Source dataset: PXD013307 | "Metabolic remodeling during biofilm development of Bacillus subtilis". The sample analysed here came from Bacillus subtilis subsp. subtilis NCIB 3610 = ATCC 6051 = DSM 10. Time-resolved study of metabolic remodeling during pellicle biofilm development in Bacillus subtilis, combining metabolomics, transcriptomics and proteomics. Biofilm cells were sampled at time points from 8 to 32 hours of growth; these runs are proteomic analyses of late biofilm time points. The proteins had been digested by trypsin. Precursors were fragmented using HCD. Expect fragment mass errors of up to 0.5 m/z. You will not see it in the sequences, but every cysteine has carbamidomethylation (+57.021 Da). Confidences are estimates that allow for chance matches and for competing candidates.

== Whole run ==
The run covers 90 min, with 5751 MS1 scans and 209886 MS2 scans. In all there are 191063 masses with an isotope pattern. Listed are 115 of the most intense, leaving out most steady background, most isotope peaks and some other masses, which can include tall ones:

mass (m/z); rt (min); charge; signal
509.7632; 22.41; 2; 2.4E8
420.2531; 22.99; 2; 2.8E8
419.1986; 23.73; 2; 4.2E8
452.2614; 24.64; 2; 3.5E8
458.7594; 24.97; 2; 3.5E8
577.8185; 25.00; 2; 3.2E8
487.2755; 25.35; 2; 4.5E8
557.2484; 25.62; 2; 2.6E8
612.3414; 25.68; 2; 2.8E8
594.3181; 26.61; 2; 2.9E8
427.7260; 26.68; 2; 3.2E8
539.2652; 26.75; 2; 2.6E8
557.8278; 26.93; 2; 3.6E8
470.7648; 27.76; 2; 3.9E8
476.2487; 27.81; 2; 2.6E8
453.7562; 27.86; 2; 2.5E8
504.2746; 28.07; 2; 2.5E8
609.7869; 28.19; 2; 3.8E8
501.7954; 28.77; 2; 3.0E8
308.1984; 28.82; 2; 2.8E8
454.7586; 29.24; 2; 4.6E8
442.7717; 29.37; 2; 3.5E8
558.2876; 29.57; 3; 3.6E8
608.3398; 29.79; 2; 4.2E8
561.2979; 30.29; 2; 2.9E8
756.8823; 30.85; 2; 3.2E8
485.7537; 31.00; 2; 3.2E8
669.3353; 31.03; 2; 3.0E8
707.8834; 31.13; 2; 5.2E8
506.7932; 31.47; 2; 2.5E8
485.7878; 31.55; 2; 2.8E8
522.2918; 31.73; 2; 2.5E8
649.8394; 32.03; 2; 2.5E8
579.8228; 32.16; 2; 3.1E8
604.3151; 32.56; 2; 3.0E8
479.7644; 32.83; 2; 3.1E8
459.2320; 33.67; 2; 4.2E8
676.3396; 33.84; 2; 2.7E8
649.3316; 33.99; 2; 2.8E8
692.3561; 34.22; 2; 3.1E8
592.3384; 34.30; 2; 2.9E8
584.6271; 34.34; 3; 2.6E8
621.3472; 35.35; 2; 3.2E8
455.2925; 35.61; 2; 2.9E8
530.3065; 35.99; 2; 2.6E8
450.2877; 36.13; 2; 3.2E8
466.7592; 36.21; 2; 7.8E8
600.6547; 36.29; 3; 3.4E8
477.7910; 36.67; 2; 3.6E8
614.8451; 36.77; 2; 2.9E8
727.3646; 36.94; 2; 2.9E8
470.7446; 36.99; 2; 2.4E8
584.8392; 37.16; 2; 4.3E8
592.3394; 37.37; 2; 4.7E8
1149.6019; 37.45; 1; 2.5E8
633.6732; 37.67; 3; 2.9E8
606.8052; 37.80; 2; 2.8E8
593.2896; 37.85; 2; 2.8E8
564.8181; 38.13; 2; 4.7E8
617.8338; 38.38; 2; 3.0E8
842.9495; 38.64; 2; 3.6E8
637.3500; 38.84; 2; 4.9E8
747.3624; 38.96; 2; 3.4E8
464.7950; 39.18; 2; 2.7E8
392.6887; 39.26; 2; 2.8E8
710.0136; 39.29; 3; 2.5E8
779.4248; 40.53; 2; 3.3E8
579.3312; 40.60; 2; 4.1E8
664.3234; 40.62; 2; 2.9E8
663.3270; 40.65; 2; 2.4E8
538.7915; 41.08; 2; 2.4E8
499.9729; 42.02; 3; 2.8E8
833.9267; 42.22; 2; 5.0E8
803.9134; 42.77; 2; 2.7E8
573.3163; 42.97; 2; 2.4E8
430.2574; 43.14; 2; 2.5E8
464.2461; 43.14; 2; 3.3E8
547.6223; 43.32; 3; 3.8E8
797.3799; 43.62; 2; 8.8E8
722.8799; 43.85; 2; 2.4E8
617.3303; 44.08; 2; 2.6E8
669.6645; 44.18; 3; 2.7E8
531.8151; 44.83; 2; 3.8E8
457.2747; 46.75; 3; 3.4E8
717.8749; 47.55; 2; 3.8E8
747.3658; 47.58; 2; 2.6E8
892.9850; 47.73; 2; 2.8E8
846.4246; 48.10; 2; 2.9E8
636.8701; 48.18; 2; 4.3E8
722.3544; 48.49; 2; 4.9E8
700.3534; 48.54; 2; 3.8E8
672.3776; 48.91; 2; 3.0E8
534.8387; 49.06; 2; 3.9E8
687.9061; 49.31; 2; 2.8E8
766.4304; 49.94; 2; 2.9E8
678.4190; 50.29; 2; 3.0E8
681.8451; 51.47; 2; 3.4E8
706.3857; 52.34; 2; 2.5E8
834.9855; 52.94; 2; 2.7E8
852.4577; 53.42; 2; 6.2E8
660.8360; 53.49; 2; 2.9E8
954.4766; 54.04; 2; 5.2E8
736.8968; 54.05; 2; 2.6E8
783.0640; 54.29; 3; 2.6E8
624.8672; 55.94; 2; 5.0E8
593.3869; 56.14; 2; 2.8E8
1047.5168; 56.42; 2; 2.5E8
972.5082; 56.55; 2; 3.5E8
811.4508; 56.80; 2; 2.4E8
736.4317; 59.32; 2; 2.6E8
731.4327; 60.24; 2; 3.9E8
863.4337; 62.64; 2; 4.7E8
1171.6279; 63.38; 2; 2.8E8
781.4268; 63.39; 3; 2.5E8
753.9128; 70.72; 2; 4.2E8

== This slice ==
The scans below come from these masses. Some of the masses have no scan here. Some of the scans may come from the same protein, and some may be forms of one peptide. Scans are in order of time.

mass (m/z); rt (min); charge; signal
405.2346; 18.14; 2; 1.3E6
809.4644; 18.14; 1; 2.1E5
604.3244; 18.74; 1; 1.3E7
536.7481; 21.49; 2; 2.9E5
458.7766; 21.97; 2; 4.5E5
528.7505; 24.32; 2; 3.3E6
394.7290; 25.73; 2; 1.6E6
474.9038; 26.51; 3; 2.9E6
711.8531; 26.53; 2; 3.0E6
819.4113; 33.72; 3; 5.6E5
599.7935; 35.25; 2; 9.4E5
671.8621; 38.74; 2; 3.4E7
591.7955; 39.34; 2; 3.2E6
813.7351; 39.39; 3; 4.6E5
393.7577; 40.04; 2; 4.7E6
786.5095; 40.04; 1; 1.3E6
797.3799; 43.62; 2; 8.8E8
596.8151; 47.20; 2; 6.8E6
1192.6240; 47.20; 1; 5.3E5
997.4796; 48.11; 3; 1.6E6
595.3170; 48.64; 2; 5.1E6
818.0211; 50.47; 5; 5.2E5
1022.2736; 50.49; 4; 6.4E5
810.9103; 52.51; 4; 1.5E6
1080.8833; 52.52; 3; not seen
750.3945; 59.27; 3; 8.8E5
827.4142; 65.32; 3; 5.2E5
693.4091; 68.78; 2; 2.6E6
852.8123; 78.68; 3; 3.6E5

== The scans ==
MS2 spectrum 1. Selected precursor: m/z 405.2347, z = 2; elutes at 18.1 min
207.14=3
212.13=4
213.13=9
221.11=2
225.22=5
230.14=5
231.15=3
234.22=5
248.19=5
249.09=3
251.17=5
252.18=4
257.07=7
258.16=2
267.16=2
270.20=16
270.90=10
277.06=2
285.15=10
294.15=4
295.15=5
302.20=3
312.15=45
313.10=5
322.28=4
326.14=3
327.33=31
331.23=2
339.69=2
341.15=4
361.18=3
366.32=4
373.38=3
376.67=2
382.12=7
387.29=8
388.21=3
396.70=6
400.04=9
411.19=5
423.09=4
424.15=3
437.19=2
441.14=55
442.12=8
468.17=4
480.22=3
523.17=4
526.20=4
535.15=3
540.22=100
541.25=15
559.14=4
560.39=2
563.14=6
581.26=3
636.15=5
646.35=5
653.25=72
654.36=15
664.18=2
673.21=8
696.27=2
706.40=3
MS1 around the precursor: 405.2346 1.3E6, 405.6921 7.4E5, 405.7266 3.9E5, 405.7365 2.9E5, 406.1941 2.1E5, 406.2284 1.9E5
Assignments: 312.15 [y2 +HR], 441.14 [y3 +E], 540.22 [y4 +V], 270.90 [y4 2+], 653.25 [y5 +I], 327.33 [y5 2+], 270.20 [b3 +GVI], 294.15 [y2-H2O], 523.17 [y4-NH3], 480.22 [b5-H2O], 442.12 [y3 M+1], 541.25 [y4 M+1], 654.36 [y5 M+1]
Possible identities:
  GVIVEHR	0.99
From: Plipastatin synthase subunit B (ppsB, P39846)

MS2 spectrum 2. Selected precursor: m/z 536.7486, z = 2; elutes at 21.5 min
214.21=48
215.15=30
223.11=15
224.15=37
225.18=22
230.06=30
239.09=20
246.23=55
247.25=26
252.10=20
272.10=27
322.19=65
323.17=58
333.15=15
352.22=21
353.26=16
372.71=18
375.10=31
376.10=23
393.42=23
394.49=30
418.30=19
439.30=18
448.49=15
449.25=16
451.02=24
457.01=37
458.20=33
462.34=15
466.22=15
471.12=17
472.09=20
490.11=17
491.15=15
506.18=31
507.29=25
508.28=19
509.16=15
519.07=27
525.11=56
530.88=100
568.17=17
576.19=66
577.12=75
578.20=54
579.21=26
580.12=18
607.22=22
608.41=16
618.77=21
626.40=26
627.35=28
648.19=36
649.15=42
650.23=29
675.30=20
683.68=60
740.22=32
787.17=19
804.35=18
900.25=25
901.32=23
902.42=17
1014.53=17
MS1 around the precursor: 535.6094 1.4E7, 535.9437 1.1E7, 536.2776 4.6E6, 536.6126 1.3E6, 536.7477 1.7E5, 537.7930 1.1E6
Assignments: 272.10 [y2 +PR], 506.18 [y4 +AY], 577.12 [y5 +A], 740.22 [y6 +Y], 333.15 [b3 +M(ox)GQ]
Possible identities:
  M(ox)GQYAAYPR	0.90
From: Plipastatin synthase subunit B (ppsB, P39846)

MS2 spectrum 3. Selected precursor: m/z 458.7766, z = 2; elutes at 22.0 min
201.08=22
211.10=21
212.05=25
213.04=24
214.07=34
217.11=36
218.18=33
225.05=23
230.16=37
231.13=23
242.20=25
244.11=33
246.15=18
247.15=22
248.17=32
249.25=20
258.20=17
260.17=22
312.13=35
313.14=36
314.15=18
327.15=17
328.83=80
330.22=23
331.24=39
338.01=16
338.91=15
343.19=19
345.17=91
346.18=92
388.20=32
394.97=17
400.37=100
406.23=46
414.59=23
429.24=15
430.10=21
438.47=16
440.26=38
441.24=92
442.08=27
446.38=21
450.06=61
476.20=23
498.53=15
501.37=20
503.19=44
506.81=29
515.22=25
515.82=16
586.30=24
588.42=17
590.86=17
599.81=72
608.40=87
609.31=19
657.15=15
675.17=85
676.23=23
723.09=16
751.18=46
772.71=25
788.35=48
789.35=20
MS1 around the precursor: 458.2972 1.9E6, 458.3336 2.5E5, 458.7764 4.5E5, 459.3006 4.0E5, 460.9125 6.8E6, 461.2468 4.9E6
Assignments: 331.24 [y3 +IAK], 446.38 [y4 +D], 588.42 [y6 +AA], 675.17 [y7 +S], 788.35 [y8 +L], 394.97 [y8 2+], 242.20 [b2 +KL], 400.37 [b4 +SA], 586.30 [b6 +AD], 313.14 [y3-H2O], 429.24 [y4-NH3], 225.05 [b2-NH3], 312.13 [b3-NH3], 214.07 [a2], 450.06 [precursor-H2O 2+], 676.23 [y7 M+1], 789.35 [y8 M+1]
Possible identities:
  KLSAADIAK	0.99
From: Plipastatin synthase subunit B (ppsB, P39846)

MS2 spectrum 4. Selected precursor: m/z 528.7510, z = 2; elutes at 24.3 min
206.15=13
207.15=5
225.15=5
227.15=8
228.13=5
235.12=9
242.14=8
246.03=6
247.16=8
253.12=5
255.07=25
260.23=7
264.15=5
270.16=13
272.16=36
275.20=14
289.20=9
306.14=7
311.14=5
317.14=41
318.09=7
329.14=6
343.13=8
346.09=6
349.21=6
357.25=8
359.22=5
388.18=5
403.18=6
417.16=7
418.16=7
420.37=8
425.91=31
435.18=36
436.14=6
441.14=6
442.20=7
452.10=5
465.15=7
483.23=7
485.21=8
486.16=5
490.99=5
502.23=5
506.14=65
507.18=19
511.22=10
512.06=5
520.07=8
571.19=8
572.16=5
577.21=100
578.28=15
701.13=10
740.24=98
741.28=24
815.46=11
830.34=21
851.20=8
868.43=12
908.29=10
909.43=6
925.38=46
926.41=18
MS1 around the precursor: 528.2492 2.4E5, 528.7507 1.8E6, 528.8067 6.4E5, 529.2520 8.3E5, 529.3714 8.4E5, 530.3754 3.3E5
Compared with scan 2, this peptide measures about 16.00 Da lighter. The peaks in common include that scan's y2, y4, y5 and y6. Moved by the same mass: scan 2's b3 to 317.14.
Assignments: 272.16 [y2 +PR], 435.18 [y3 +Y], 506.14 [y4 +A], 577.21 [y5 +A], 740.24 [y6 +Y], 868.43 [y7 +Q], 925.38 [y8 +G], 317.14 [b3 +MGQ], 255.07 [y2-NH3], 417.16 [y3-H2O], 418.16 [y3-NH3], 908.29 [y8-NH3], 289.20 [a3 or y5 2+], 436.14 [y3 M+1], 507.18 [y4 M+1], 578.28 [y5 M+1], 741.28 [y6 M+1], 909.43 [y8-NH3 M+1], 926.41 [y8 M+1]
Possible identities:
  MGQYAAYPR	0.99
From: Plipastatin synthase subunit B (ppsB, P39846)

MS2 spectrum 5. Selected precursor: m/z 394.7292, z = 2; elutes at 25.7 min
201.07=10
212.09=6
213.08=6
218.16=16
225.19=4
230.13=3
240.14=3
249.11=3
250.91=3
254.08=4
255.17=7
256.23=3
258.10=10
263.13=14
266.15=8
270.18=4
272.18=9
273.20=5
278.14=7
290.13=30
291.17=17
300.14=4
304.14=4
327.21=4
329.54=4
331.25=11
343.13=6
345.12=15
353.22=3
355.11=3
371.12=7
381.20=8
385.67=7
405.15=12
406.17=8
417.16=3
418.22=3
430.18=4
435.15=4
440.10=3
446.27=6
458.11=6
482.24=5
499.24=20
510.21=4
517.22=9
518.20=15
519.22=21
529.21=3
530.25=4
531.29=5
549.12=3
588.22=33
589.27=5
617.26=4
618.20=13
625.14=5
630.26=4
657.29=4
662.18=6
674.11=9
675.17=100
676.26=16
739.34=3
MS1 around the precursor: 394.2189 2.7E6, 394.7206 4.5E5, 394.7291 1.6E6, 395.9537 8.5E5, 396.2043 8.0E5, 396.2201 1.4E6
Relative to scan 3, the neutral mass is about 128.09 Da lighter. Recurring here: scan 3's y3, y4, y6 and y7. Moved by the same mass: that scan's b4 to 272.18 (b3 here), b6 to 458.11 (b5 here).
Assignments: 218.16 [y2 +AK], 331.25 [y3 +I], 446.27 [y4 +D], 517.22 [y5 +A], 588.22 [y6 +A], 675.17 [y7 +S], 201.07 [b2 +LS], 272.18 [b3 +A], 343.13 [b4 +A], 458.11 [b5 +D], 499.24 [y5-H2O], 657.29 [y7-H2O], 254.08 [b3-H2O], 440.10 [b5-H2O], 589.27 [y6 M+1], 676.26 [y7 M+1]
Possible identities:
  LSAADIAK	0.99
From: Plipastatin synthase subunit B (ppsB, P39846)

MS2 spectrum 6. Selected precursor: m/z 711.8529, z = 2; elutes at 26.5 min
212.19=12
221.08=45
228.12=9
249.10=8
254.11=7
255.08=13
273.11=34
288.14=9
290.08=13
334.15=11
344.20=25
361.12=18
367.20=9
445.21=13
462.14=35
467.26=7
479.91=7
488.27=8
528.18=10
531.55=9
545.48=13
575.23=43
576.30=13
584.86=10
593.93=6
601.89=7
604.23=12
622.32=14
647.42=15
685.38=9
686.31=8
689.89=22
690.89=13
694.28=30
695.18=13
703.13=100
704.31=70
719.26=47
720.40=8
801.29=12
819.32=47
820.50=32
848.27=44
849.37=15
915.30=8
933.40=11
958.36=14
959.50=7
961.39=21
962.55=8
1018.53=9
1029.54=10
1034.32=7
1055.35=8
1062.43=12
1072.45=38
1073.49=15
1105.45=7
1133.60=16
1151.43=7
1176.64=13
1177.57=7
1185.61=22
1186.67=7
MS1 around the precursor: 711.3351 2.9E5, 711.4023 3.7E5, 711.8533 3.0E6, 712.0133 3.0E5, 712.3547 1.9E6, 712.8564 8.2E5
Assignments: 290.08 [y2 +DR], 361.12 [y3 +A], 462.14 [y4 +T], 575.23 [y5 +L], 704.31 [y6 +E], 819.32 [y7 +D], 488.27 [y8 2+ +R], 545.48 [y9 2+ +N], 601.89 [y10 2+ +L], 221.08 [b2 +GY], 334.15 [b3 +L], 604.23 [b5 +NR], 719.26 [b6 +D], 848.27 [b7 +E], 961.39 [b8 +L], 1062.43 [b9 +T], 1133.60 [b10 +A], 445.21 [y4-NH3], 801.29 [y7-H2O], 958.36 [y8-NH3], 1072.45 [y9-NH3], 933.40 [a8], 1105.45 [a10], 703.13 [precursor-H2O 2+], 720.40 [b6 M+1], 820.50 [y7 M+1], 849.37 [b7 M+1], 959.50 [y8-NH3 M+1], 962.55 [b8 M+1], 1073.49 [y9-NH3 M+1]
Possible identities:
  GYLNRDELTADR	0.99
From: Plipastatin synthase subunit B (ppsB, P39846)

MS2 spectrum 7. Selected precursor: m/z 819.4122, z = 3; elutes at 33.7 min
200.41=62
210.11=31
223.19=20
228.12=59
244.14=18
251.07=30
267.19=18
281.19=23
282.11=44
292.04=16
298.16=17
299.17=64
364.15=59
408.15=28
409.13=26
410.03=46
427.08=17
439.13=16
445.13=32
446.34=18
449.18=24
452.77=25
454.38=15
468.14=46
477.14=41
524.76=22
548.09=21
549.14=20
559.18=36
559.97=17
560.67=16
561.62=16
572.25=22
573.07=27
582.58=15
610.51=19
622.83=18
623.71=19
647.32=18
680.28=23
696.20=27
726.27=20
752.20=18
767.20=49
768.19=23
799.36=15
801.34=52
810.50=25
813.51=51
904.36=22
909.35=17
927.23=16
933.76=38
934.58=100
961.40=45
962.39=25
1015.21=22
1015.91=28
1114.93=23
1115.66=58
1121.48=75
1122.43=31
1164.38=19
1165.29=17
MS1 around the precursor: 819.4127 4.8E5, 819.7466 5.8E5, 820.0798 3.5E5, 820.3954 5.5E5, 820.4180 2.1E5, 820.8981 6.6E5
Assignments: 439.13 [y3 +TYR], 680.28 [y5 +QL], 767.20 [y6 +S], 904.36 [y7 +H], 452.77 [y7 2+], 961.40 [y8 +G], 1121.48 [y9 +C], 933.76 [y16 2+], 1114.93 [y19 2+ +AQY], 228.12 [b2 +QV], 299.17 [b3 +A], 427.08 [b4 +Q], 477.14 [b8 2+], 210.11 [b2-H2O], 281.19 [b3-H2O], 282.11 [b3-NH3], 572.25 [b5-H2O], 799.36 [b7-NH3], 813.51 [precursor-H2O 3+], 768.19 [y6 M+1], 962.39 [y8 M+1], 1122.43 [y9 M+1]
Possible identities:
  QVAQYPEHIAVVCGHSQLTYR	0.99
From: Plipastatin synthase subunit B (ppsB, P39846)

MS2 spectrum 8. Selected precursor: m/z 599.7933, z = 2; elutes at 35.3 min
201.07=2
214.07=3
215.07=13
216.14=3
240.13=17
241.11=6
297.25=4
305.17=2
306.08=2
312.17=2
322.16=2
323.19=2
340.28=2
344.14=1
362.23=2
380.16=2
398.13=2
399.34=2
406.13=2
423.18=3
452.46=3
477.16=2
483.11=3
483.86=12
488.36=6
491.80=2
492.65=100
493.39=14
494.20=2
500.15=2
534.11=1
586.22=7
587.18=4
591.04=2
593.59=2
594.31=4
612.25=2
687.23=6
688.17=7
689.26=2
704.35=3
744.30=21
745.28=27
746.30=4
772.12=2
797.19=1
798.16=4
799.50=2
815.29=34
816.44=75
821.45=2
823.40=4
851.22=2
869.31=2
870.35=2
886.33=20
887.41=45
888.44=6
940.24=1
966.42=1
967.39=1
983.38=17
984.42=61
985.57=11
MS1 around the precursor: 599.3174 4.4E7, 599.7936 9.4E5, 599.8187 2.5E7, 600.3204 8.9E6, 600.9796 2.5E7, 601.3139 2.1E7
Assignments: 687.23 [y7-NH3]
Possible identities:
  ISFM(ox)LNDSGAK	0.90
From: Plipastatin synthase subunit B (ppsB, P39846)

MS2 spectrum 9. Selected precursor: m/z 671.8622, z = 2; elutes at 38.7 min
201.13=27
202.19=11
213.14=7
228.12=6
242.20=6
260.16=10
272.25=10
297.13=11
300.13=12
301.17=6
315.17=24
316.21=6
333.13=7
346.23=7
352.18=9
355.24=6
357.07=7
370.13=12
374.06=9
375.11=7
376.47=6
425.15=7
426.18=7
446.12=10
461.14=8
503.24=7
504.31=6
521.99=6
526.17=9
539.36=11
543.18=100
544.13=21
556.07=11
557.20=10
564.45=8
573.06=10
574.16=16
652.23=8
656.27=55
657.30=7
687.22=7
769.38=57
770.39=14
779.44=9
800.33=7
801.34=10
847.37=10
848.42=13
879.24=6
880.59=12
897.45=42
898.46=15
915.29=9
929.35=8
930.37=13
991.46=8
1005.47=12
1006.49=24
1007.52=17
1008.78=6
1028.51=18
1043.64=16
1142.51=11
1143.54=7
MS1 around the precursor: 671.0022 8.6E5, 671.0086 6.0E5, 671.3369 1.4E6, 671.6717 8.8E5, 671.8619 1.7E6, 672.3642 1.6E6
Assignments: 375.11 [y3 +AER], 543.18 [y5 +PA], 656.27 [y6 +L], 769.38 [y7 +L], 897.45 [y8 +Q], 1028.51 [y9 +M], 1142.51 [y10 +N], 201.13 [b2 +IS], 315.17 [b3 +N], 574.16 [b5 +MQ], 687.22 [b6 +L], 800.33 [b7 +L], 357.07 [y3-H2O], 526.17 [y5-NH3], 297.13 [b3-H2O], 446.12 [y4 or b4], 544.13 [y5 M+1], 657.30 [y6 M+1], 770.39 [y7 M+1], 898.46 [y8 M+1], 1143.54 [y10 M+1]
Possible identities:
  ISNMQLLPAAER	0.99
From: Plipastatin synthase subunit B (ppsB, P39846)

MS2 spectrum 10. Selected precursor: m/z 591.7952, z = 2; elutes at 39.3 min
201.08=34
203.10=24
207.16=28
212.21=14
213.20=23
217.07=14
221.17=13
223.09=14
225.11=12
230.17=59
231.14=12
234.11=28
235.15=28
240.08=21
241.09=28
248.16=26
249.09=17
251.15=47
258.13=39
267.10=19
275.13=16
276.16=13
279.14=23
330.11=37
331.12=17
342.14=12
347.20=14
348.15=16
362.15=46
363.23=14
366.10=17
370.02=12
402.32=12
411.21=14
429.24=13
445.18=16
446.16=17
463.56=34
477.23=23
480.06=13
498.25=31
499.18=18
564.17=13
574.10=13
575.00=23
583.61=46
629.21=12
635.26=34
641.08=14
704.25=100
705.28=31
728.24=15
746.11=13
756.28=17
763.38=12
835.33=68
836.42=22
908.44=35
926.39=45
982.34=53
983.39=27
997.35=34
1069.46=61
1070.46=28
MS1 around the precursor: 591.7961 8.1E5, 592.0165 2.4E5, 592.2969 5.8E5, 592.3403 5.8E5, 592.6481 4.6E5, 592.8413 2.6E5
Assignments: 275.13 [y3 +GAK], 362.15 [y4 +S], 477.23 [y5 +D], 704.25 [y7 +LN], 835.33 [y8 +M], 982.34 [y9 +F], 1069.46 [y10 +S], 201.08 [b2 +IS], 348.15 [b3 +F], 908.44 [b8], 258.13 [y3-NH3], 330.11 [b3-H2O], 363.23 [y4 M+1], 705.28 [y7 M+1], 836.42 [y8 M+1], 983.39 [y9 M+1], 1070.46 [y10 M+1]
Possible identities:
  ISFMLNDSGAK	0.99
From: Plipastatin synthase subunit B (ppsB, P39846)

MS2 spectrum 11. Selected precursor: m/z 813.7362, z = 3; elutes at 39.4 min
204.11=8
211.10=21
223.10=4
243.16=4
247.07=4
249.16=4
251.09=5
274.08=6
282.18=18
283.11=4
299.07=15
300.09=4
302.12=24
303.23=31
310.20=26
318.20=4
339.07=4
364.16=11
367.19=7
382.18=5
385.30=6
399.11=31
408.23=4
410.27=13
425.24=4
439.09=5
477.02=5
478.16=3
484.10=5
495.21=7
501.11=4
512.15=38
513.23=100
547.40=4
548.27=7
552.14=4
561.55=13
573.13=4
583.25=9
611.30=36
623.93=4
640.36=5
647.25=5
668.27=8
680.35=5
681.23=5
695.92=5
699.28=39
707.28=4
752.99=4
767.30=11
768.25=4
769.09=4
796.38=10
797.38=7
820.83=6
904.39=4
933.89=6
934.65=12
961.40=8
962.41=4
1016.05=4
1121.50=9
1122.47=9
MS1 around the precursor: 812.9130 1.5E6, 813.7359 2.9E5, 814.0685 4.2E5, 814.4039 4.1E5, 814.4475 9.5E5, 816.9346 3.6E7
Relative to scan 7, the neutral mass is about 17.03 Da lighter. Shared peaks include scan 7's y3, y5, y6, y7, y8, y9 and y16 2+. Shifted by that mass: scan 7's b2 to 211.10, b3 to 282.18, b4 to 410.27.
Assignments: 439.09 [y3 +TYR], 680.35 [y5 +QL], 767.30 [y6 +S], 904.39 [y7 +H], 961.40 [y8 +G], 1121.50 [y9 +C], 611.30 [y10 2+ +V], 695.92 [y12 2+ +AV], 820.83 [y14 2+ +HI], 933.89 [y16 2+ +PE], 211.10 [b2 +(pyro)-QV], 282.18 [b3 +A], 410.27 [b4 +Q], 573.13 [b5 +Y], 768.25 [y6 M+1], 962.41 [y8 M+1]
Possible identities:
  (pyro)-QVAQYPEHIAVVCGHSQLTYR	0.99
From: Plipastatin synthase subunit B (ppsB, P39846)

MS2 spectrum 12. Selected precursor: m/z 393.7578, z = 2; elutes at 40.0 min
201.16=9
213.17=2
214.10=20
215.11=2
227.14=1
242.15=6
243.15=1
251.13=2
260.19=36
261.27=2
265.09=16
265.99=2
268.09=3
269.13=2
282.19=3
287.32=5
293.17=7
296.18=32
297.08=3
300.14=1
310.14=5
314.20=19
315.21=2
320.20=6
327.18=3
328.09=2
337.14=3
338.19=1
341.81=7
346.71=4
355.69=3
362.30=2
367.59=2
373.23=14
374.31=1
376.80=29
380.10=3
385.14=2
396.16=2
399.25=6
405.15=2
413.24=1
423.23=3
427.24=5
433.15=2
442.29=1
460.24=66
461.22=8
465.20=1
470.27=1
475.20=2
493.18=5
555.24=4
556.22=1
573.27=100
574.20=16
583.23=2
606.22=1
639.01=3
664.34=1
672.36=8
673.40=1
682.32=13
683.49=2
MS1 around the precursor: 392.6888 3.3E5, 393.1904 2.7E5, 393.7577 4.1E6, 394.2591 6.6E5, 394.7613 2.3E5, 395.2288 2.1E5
Assignments: 260.19 [y2 +LK], 373.23 [y3 +L], 460.24 [y4 +S], 573.27 [y5 +I], 672.36 [y6 +V], 214.10 [b2 +NV], 327.18 [b3 +I], 242.15 [y2-H2O], 555.24 [y5-H2O], 310.14 [b3-NH3], 396.16 [b4-H2O], 374.31 [y3 M+1], 461.22 [y4 M+1], 556.22 [y5-H2O M+1], 574.20 [y5 M+1], 673.40 [y6 M+1]
Possible identities:
  NVISLLK	0.99
From: Plipastatin synthase subunit B (ppsB, P39846)

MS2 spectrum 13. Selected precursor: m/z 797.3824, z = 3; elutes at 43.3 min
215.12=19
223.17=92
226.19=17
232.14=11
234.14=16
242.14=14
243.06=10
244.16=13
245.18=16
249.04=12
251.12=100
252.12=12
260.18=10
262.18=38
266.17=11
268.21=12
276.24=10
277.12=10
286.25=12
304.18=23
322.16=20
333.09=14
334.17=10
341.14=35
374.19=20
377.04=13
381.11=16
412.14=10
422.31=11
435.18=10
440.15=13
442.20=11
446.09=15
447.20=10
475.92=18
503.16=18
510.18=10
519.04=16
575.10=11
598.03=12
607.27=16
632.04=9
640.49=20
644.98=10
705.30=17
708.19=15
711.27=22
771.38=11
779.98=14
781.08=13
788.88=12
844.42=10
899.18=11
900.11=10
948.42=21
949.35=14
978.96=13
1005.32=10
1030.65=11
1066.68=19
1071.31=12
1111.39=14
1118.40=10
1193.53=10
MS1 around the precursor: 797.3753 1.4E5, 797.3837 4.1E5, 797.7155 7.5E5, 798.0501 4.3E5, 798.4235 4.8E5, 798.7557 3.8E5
Assignments: 262.18 [y2 +DK], 333.09 [y3 +A], 446.09 [y4 +L], 948.42 [y8], 1111.39 [y9 +Y], 251.12 [b2 +HL], 322.16 [b3 +A], 435.18 [b4 +L], 607.27 [b6 +TA], 640.49 [b11 2+], 223.17 [a2], 304.18 [b3-H2O or b6 2+], 949.35 [y8 M+1]
Possible identities:
  HLALTAYEHQDYPFEELADK	0.99
From: Plipastatin synthase subunit B (ppsB, P39846)

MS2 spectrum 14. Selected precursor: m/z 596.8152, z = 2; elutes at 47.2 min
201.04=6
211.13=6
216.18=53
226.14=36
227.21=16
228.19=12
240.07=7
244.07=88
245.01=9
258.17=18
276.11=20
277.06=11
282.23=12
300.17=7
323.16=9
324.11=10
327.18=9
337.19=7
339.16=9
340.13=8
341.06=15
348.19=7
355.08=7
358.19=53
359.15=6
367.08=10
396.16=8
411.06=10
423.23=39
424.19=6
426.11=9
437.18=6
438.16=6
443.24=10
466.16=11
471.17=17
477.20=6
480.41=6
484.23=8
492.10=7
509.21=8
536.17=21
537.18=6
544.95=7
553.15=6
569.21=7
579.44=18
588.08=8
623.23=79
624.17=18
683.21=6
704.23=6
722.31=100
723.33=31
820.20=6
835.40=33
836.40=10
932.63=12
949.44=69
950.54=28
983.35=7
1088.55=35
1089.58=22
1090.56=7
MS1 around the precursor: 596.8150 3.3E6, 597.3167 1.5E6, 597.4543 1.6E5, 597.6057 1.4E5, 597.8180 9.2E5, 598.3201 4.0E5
Assignments: 276.11 [y2 +EK], 423.23 [y3 +F], 536.17 [y4 +L], 623.23 [y5 +S], 722.31 [y6 +V], 835.40 [y7 +I], 949.44 [y8 +N], 244.07 [b2 +NE], 358.19 [b3 +N], 471.17 [b4 +I], 258.17 [y2-H2O], 466.16 [y8-H2O 2+], 341.06 [b3-NH3], 553.15 [b5-NH3], 216.18 [a2], 443.24 [a4], 588.08 [precursor-H2O 2+], 359.15 [b3 M+1], 424.19 [y3 M+1], 537.18 [y4 M+1], 624.17 [y5 M+1], 723.33 [y6 M+1], 836.40 [y7 M+1], 950.54 [y8 M+1]
Possible identities:
  NENIVSLFEK	0.99
From: Plipastatin synthase subunit B (ppsB, P39846)

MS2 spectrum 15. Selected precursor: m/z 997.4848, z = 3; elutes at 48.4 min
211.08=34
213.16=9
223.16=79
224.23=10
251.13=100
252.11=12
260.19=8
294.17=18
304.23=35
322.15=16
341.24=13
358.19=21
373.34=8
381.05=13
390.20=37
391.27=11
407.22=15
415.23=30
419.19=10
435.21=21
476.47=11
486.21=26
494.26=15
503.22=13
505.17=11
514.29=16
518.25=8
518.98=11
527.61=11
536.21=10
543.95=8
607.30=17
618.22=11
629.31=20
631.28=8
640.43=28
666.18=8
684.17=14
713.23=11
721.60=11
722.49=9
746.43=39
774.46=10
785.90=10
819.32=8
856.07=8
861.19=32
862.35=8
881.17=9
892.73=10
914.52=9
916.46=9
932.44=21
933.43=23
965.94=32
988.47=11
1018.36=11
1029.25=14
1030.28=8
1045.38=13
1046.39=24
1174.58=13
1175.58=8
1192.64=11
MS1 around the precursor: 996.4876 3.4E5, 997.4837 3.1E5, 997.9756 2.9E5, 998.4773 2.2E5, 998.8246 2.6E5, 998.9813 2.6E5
Assignments: 390.20 [y3 +TNR], 505.17 [y4 +D], 618.22 [y5 +L], 746.43 [y6 +K], 932.44 [y8 +AD], 1174.58 [y10 +EL], 774.46 [y13 2+ +PFE], 856.07 [y14 2+ +Y], 251.13 [b2 +HL], 322.15 [b3 +A], 435.21 [b4 +L], 536.21 [b5 +T], 607.30 [b6 +A], 518.98 [b9 2+ +YEH], 640.43 [b11 2+ +QD], 518.25 [b5-H2O], 223.16 [a2], 294.17 [a3], 407.22 [a4], 304.23 [b6 2+ or b3-H2O], 391.27 [y3 M+1], 1175.58 [y10 M+1]
Possible identities:
  HLALTAYEHQDYPFEELADKLDTNR as its M+1 isotope	0.95
From: Plipastatin synthase subunit B (ppsB, P39846)

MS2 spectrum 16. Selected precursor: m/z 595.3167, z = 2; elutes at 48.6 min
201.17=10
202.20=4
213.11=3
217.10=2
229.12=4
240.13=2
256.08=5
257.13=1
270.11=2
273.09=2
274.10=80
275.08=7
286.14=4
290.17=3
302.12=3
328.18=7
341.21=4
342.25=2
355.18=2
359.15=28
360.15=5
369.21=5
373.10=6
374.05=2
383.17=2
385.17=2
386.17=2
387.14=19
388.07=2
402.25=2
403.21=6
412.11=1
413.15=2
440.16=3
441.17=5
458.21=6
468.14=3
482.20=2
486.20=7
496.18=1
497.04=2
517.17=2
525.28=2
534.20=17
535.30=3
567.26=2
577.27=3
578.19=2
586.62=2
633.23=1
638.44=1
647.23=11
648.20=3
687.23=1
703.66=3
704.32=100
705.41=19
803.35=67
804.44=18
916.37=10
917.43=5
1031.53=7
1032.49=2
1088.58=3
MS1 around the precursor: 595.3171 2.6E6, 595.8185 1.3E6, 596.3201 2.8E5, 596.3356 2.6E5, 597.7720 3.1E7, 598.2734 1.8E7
Assignments: 290.17 [y2 +DR], 403.21 [y3 +L], 534.20 [y4 +M], 647.23 [y5 +L], 704.32 [y6 +G], 803.35 [y7 +V], 916.37 [y8 +I], 1031.53 [y9 +D], 1088.58 [y10 +G], 274.10 [b3 +TGD], 387.14 [b4 +I], 486.20 [b5 +V], 273.09 [y2-NH3], 385.17 [y3-H2O], 256.08 [b3-H2O], 369.21 [b4-H2O], 468.14 [b5-H2O], 525.28 [b6-H2O], 359.15 [a4], 458.21 [a5], 388.07 [b4 M+1], 535.30 [y4 M+1], 648.20 [y5 M+1], 705.41 [y6 M+1], 804.44 [y7 M+1], 917.43 [y8 M+1], 1032.49 [y9 M+1]
Possible identities:
  TGDIVGLMLDR	0.99
From: Plipastatin synthase subunit B (ppsB, P39846)

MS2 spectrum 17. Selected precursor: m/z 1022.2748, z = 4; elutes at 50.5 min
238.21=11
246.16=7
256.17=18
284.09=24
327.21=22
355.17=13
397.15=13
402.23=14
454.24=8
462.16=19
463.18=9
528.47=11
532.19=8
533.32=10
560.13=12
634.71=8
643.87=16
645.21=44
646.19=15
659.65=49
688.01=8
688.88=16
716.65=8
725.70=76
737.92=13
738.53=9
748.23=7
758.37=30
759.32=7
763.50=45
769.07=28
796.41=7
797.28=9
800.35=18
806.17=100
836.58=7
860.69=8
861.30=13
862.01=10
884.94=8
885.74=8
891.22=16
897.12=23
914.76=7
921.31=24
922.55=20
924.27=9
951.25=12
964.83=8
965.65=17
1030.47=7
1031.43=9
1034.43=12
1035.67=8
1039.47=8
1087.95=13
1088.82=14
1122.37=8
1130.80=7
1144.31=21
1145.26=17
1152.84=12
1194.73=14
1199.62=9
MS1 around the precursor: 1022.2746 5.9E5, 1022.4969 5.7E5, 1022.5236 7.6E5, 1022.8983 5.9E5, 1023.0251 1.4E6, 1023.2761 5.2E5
Assignments: 246.16 [y2 +AR], 402.23 [y4 +GV], 645.21 [y7 +GGE], 758.37 [y8 +I], 921.31 [y9 +Y], 1034.43 [y10 +L], 659.65 [y13 2+ +PGE], 836.58 [y17 2+], 1039.47 [b10], 964.83 [b18 2+], 1030.47 [b19 2+ +M], 725.70 [b20 3+ +N], 1144.31 [b21 2+ +L], 763.50 [b21 3+], 806.17 [b22 3+ +Q], 327.21 [y3-H2O], 355.17 [b4-NH3], 1087.95 [b20 2+ or y31 3+], 646.19 [y7 M+1], 759.32 [y8 M+1]
Possible identities:
  SNIGRPLSTLQAHVMDAHMNLQPTGVPGELYIGGEGVAR	0.99
From: Plipastatin synthase subunit B (ppsB, P39846)

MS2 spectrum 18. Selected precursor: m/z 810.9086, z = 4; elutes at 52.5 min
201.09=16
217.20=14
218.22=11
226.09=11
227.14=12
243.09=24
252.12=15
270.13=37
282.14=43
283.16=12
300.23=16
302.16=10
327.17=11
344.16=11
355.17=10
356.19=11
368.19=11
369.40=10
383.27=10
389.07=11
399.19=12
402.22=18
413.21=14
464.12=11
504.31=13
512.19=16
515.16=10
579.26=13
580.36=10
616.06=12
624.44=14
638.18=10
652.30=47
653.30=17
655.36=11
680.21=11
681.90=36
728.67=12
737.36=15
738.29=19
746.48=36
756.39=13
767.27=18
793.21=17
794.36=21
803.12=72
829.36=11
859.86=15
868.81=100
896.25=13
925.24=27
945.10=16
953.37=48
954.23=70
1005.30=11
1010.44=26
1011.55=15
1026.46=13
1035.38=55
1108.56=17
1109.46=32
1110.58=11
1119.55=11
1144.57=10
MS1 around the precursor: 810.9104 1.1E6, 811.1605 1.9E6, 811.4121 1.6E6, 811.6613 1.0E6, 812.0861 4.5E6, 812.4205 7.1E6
Assignments: 402.22 [y3 +NIR], 515.16 [y4 +L], 652.30 [y5 +H], 767.27 [y6 +D], 1005.30 [y8 +HT], 1119.55 [y9 +N], 624.44 [y10 2+ +Q], 681.90 [y11 2+ +D], 746.48 [y12 2+ +E], 803.12 [y13 2+ +L], 868.81 [y14 2+ +M], 925.24 [y15 2+ +L], 953.37 [y16 2+ +G], 1035.38 [y17 2+ +Y], 1108.56 [y18 2+ +F], 829.36 [y21 3+ +PTA], 201.09 [b2 +VT], 300.23 [b3 +V], 413.21 [b4 +L], 655.36 [b6 +NQ], 756.39 [b7 +T], 270.13 [y2-H2O], 282.14 [b3-H2O], 738.29 [b7-H2O], 1109.46 [b20-H2O 2+], 653.30 [y5 M+1]
Possible identities:
  VTVLNQTPTAFYGLMLEDQNHTDHLNIR	0.99
From: Plipastatin synthase subunit B (ppsB, P39846)

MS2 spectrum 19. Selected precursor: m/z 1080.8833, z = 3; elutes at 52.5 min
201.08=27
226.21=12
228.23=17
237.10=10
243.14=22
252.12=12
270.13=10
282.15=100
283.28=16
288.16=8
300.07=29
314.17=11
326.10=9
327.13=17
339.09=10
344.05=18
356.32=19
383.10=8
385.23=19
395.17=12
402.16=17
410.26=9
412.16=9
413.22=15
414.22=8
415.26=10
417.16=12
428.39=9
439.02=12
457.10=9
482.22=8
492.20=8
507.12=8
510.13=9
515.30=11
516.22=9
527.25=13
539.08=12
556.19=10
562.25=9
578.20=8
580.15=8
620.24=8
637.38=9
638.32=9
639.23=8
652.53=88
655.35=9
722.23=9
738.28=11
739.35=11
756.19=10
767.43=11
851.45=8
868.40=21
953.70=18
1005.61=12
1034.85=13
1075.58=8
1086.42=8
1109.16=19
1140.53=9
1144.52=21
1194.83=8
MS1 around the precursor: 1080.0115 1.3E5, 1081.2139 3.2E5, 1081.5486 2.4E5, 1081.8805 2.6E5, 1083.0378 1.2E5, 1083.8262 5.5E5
Same neutral mass as scan 18, at another charge and at about the same time. The peaks in common include scan 18's b4, b6, y3, y4, y5, y6, y8 and y16 2+.
Assignments: 288.16 [y2 +IR], 402.16 [y3 +N], 515.30 [y4 +L], 652.53 [y5 +H], 767.43 [y6 +D], 868.40 [y7 +T], 1005.61 [y8 +H], 953.70 [y16 2+], 1034.85 [y17 2+ +Y], 1194.83 [y20 2+ +TAF], 201.08 [b2 +VT], 300.07 [b3 +V], 413.22 [b4 +L], 527.25 [b5 +N], 655.35 [b6 +Q], 270.13 [y2-H2O], 282.15 [b3-H2O], 395.17 [b4-H2O], 385.23 [a4 or y3-NH3], 1144.52 [y19 2+ or a11]
Possible identities:
  VTVLNQTPTAFYGLMLEDQNHTDHLNIR	0.90
From: Plipastatin synthase subunit B (ppsB, P39846)

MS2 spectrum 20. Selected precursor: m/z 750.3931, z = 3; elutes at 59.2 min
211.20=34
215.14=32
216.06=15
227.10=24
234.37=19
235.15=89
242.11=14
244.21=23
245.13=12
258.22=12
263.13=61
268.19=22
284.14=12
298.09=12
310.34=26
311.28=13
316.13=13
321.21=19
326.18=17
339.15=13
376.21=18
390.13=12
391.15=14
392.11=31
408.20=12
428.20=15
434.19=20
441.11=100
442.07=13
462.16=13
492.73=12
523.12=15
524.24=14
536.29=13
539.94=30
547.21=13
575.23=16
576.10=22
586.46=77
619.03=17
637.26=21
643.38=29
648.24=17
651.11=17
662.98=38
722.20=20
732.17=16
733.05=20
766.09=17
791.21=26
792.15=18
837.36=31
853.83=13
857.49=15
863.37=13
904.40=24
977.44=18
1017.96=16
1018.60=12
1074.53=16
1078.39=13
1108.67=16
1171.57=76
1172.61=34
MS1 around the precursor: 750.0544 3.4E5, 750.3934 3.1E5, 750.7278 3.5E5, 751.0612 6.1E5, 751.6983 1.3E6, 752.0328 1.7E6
Assignments: 390.13 [y3 +NEK], 576.10 [y4 +W], 791.21 [y6 +QS], 904.40 [y7 +L], 1074.53 [y9 +GL], 1171.57 [y10 +P], 586.46 [y10 2+], 263.13 [b2 +YV], 376.21 [b3 +I], 637.26 [b6 +FGG], 539.94 [b10 2+], 235.15 [a2], 837.36 [b8 or b16 2+], 1172.61 [y10 M+1]
Possible identities:
  YVIFGGEALQPGLLQSWNEK	0.99
From: Plipastatin synthase subunit B (ppsB, P39846)

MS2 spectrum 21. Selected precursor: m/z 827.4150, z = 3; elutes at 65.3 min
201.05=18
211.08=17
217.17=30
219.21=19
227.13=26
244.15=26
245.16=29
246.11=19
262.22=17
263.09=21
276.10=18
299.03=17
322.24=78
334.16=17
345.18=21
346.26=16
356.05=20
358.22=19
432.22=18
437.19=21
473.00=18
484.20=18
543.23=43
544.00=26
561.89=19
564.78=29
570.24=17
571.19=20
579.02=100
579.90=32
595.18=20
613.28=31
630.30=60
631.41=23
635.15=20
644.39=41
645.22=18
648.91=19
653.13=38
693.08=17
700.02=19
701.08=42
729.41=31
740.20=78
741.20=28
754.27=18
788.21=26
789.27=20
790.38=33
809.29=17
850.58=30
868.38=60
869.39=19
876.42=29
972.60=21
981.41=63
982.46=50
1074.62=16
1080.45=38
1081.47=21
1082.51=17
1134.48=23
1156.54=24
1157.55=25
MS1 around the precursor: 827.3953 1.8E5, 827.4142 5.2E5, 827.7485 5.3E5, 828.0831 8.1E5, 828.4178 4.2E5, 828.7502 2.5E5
Assignments: 322.24 [y2 +FR], 437.19 [y3 +D], 219.21 [y3 2+], 653.13 [y5 +SE], 740.20 [y6 +S], 868.38 [y7 +Q], 981.41 [y8 +L], 1080.45 [y9 +V], 613.28 [b5], 543.23 [b9 2+], 1156.54 [b10 +A], 579.02 [b10 2+], 644.39 [b11 2+ +M], 701.08 [b12 2+ +L], 211.08 [b2-H2O], 595.18 [b5-H2O], 201.05 [a2], 741.20 [y6 M+1], 869.39 [y7 M+1], 982.46 [y8 M+1], 1081.47 [y9 M+1]
Possible identities:
  EVNRNPLFDAMLVLQSSEDFR	0.99
From: Plipastatin synthase subunit B (ppsB, P39846)

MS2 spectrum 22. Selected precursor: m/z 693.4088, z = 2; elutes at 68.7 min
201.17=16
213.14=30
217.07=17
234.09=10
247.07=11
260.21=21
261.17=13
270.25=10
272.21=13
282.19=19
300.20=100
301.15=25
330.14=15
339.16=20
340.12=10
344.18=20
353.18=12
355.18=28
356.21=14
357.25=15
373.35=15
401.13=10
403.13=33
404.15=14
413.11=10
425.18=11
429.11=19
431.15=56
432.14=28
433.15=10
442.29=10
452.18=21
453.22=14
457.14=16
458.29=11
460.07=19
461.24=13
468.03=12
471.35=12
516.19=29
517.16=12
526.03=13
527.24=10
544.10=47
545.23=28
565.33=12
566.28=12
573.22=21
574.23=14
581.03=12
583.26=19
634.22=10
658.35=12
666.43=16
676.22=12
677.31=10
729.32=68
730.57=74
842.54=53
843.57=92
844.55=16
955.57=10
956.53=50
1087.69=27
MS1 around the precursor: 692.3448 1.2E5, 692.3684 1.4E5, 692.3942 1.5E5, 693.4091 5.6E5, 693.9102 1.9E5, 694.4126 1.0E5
Assignments: 260.21 [y2 +LK], 373.35 [y3 +I], 460.07 [y4 +S], 573.22 [y5 +L], 729.32 [y7 +GV], 842.54 [y8 +I], 955.57 [y9 +I], 300.20 [b3 +SPD], 431.15 [b4 +M], 544.10 [b5 +I], 355.18 [y3-H2O], 413.11 [b4-H2O], 526.03 [b5-H2O], 403.13 [a4], 516.19 [a5]
Possible identities:
  SPDMIIGVLSILK	0.99
From: Plipastatin synthase subunit B (ppsB, P39846)

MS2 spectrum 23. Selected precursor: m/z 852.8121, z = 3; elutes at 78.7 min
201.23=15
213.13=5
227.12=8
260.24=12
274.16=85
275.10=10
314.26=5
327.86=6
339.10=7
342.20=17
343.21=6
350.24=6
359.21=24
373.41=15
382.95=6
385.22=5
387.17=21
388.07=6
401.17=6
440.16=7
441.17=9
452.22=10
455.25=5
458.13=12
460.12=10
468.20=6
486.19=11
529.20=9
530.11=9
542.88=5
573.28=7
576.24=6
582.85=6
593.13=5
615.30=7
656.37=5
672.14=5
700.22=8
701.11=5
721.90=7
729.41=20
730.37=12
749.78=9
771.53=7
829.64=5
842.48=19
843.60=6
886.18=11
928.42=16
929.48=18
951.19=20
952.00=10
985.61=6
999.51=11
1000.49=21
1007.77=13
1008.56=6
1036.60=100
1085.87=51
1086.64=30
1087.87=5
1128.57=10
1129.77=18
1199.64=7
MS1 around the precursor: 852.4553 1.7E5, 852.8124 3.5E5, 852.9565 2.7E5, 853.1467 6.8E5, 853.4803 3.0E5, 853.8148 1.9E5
Against scan 22, this peptide measures about 1170.61 Da heavier. Shared peaks include scan 22's y2, y3, y4, y5, y7 and y8.
Assignments: 260.24 [y2 +LK], 373.41 [y3 +I], 460.12 [y4 +S], 573.28 [y5 +L], 729.41 [y7 +GV], 842.48 [y8 +I], 771.53 [y14 2+], 951.19 [y17 2+ +MLD], 1007.77 [y18 2+ +L], 1085.87 [y20 2+ +VG], 1199.64 [y22 2+ +DI], 274.16 [b3 +TGD], 387.17 [b4 +I], 486.19 [b5 +V], 656.37 [b7 +GL], 468.20 [b5-H2O], 359.21 [a4], 458.13 [a5], 388.07 [b4 M+1], 730.37 [y7 M+1], 843.60 [y8 M+1]
Possible identities:
  TGDIVGLMLDRSPDMIIGVLSILK	0.99
From: Plipastatin synthase subunit B (ppsB, P39846)

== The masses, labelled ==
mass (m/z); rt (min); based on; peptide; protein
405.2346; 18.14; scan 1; GVIVEHR; ppsB
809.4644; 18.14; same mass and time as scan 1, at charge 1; GVIVEHR; ppsB
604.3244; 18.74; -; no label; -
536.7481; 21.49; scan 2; M(ox)GQYAAYPR; ppsB
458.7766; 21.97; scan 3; KLSAADIAK; ppsB
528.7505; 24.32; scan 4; MGQYAAYPR; ppsB
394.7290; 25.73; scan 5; LSAADIAK; ppsB
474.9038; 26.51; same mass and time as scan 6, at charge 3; GYLNRDELTADR; ppsB
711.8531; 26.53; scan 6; GYLNRDELTADR; ppsB
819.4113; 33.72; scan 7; QVAQYPEHIAVVCGHSQLTYR; ppsB
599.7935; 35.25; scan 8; ISFM(ox)LNDSGAK; ppsB
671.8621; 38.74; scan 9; ISNMQLLPAAER; ppsB
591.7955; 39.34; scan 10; ISFMLNDSGAK; ppsB
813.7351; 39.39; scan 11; (pyro)-QVAQYPEHIAVVCGHSQLTYR; ppsB
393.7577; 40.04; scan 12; NVISLLK; ppsB
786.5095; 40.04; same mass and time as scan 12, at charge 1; NVISLLK; ppsB
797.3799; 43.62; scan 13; HLALTAYEHQDYPFEELADK; ppsB
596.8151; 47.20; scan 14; NENIVSLFEK; ppsB
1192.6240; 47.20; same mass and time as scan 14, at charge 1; NENIVSLFEK; ppsB
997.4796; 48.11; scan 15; HLALTAYEHQDYPFEELADKLDTNR as its M+1 isotope; ppsB
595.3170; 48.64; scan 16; TGDIVGLMLDR; ppsB
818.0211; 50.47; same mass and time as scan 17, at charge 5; SNIGRPLSTLQAHVMDAHMNLQPTGVPGELYIGGEGVAR; ppsB
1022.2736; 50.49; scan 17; SNIGRPLSTLQAHVMDAHMNLQPTGVPGELYIGGEGVAR; ppsB
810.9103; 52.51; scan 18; VTVLNQTPTAFYGLMLEDQNHTDHLNIR; ppsB
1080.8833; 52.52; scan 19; VTVLNQTPTAFYGLMLEDQNHTDHLNIR; ppsB
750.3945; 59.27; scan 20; YVIFGGEALQPGLLQSWNEK; ppsB
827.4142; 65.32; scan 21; EVNRNPLFDAMLVLQSSEDFR; ppsB
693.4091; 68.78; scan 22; SPDMIIGVLSILK; ppsB
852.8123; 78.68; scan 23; TGDIVGLMLDRSPDMIIGVLSILK; ppsB

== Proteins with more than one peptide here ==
- Scans 1, 2, 3, 4, 5, 6, 7, 8, 9, 10, 11, 12, 13, 14, 15, 16, 17, 18, 19, 20, 21, 22 and 23: 19 peptides of Plipastatin synthase subunit B (ppsB, P39846). These scans cover residues 1356-1401, 1472-1483, 1490-1529, 1549-1572, 1589-1599, 1657-1670, 1732-1779, 1802-1810 and 1813-1863 of its 2560 residues.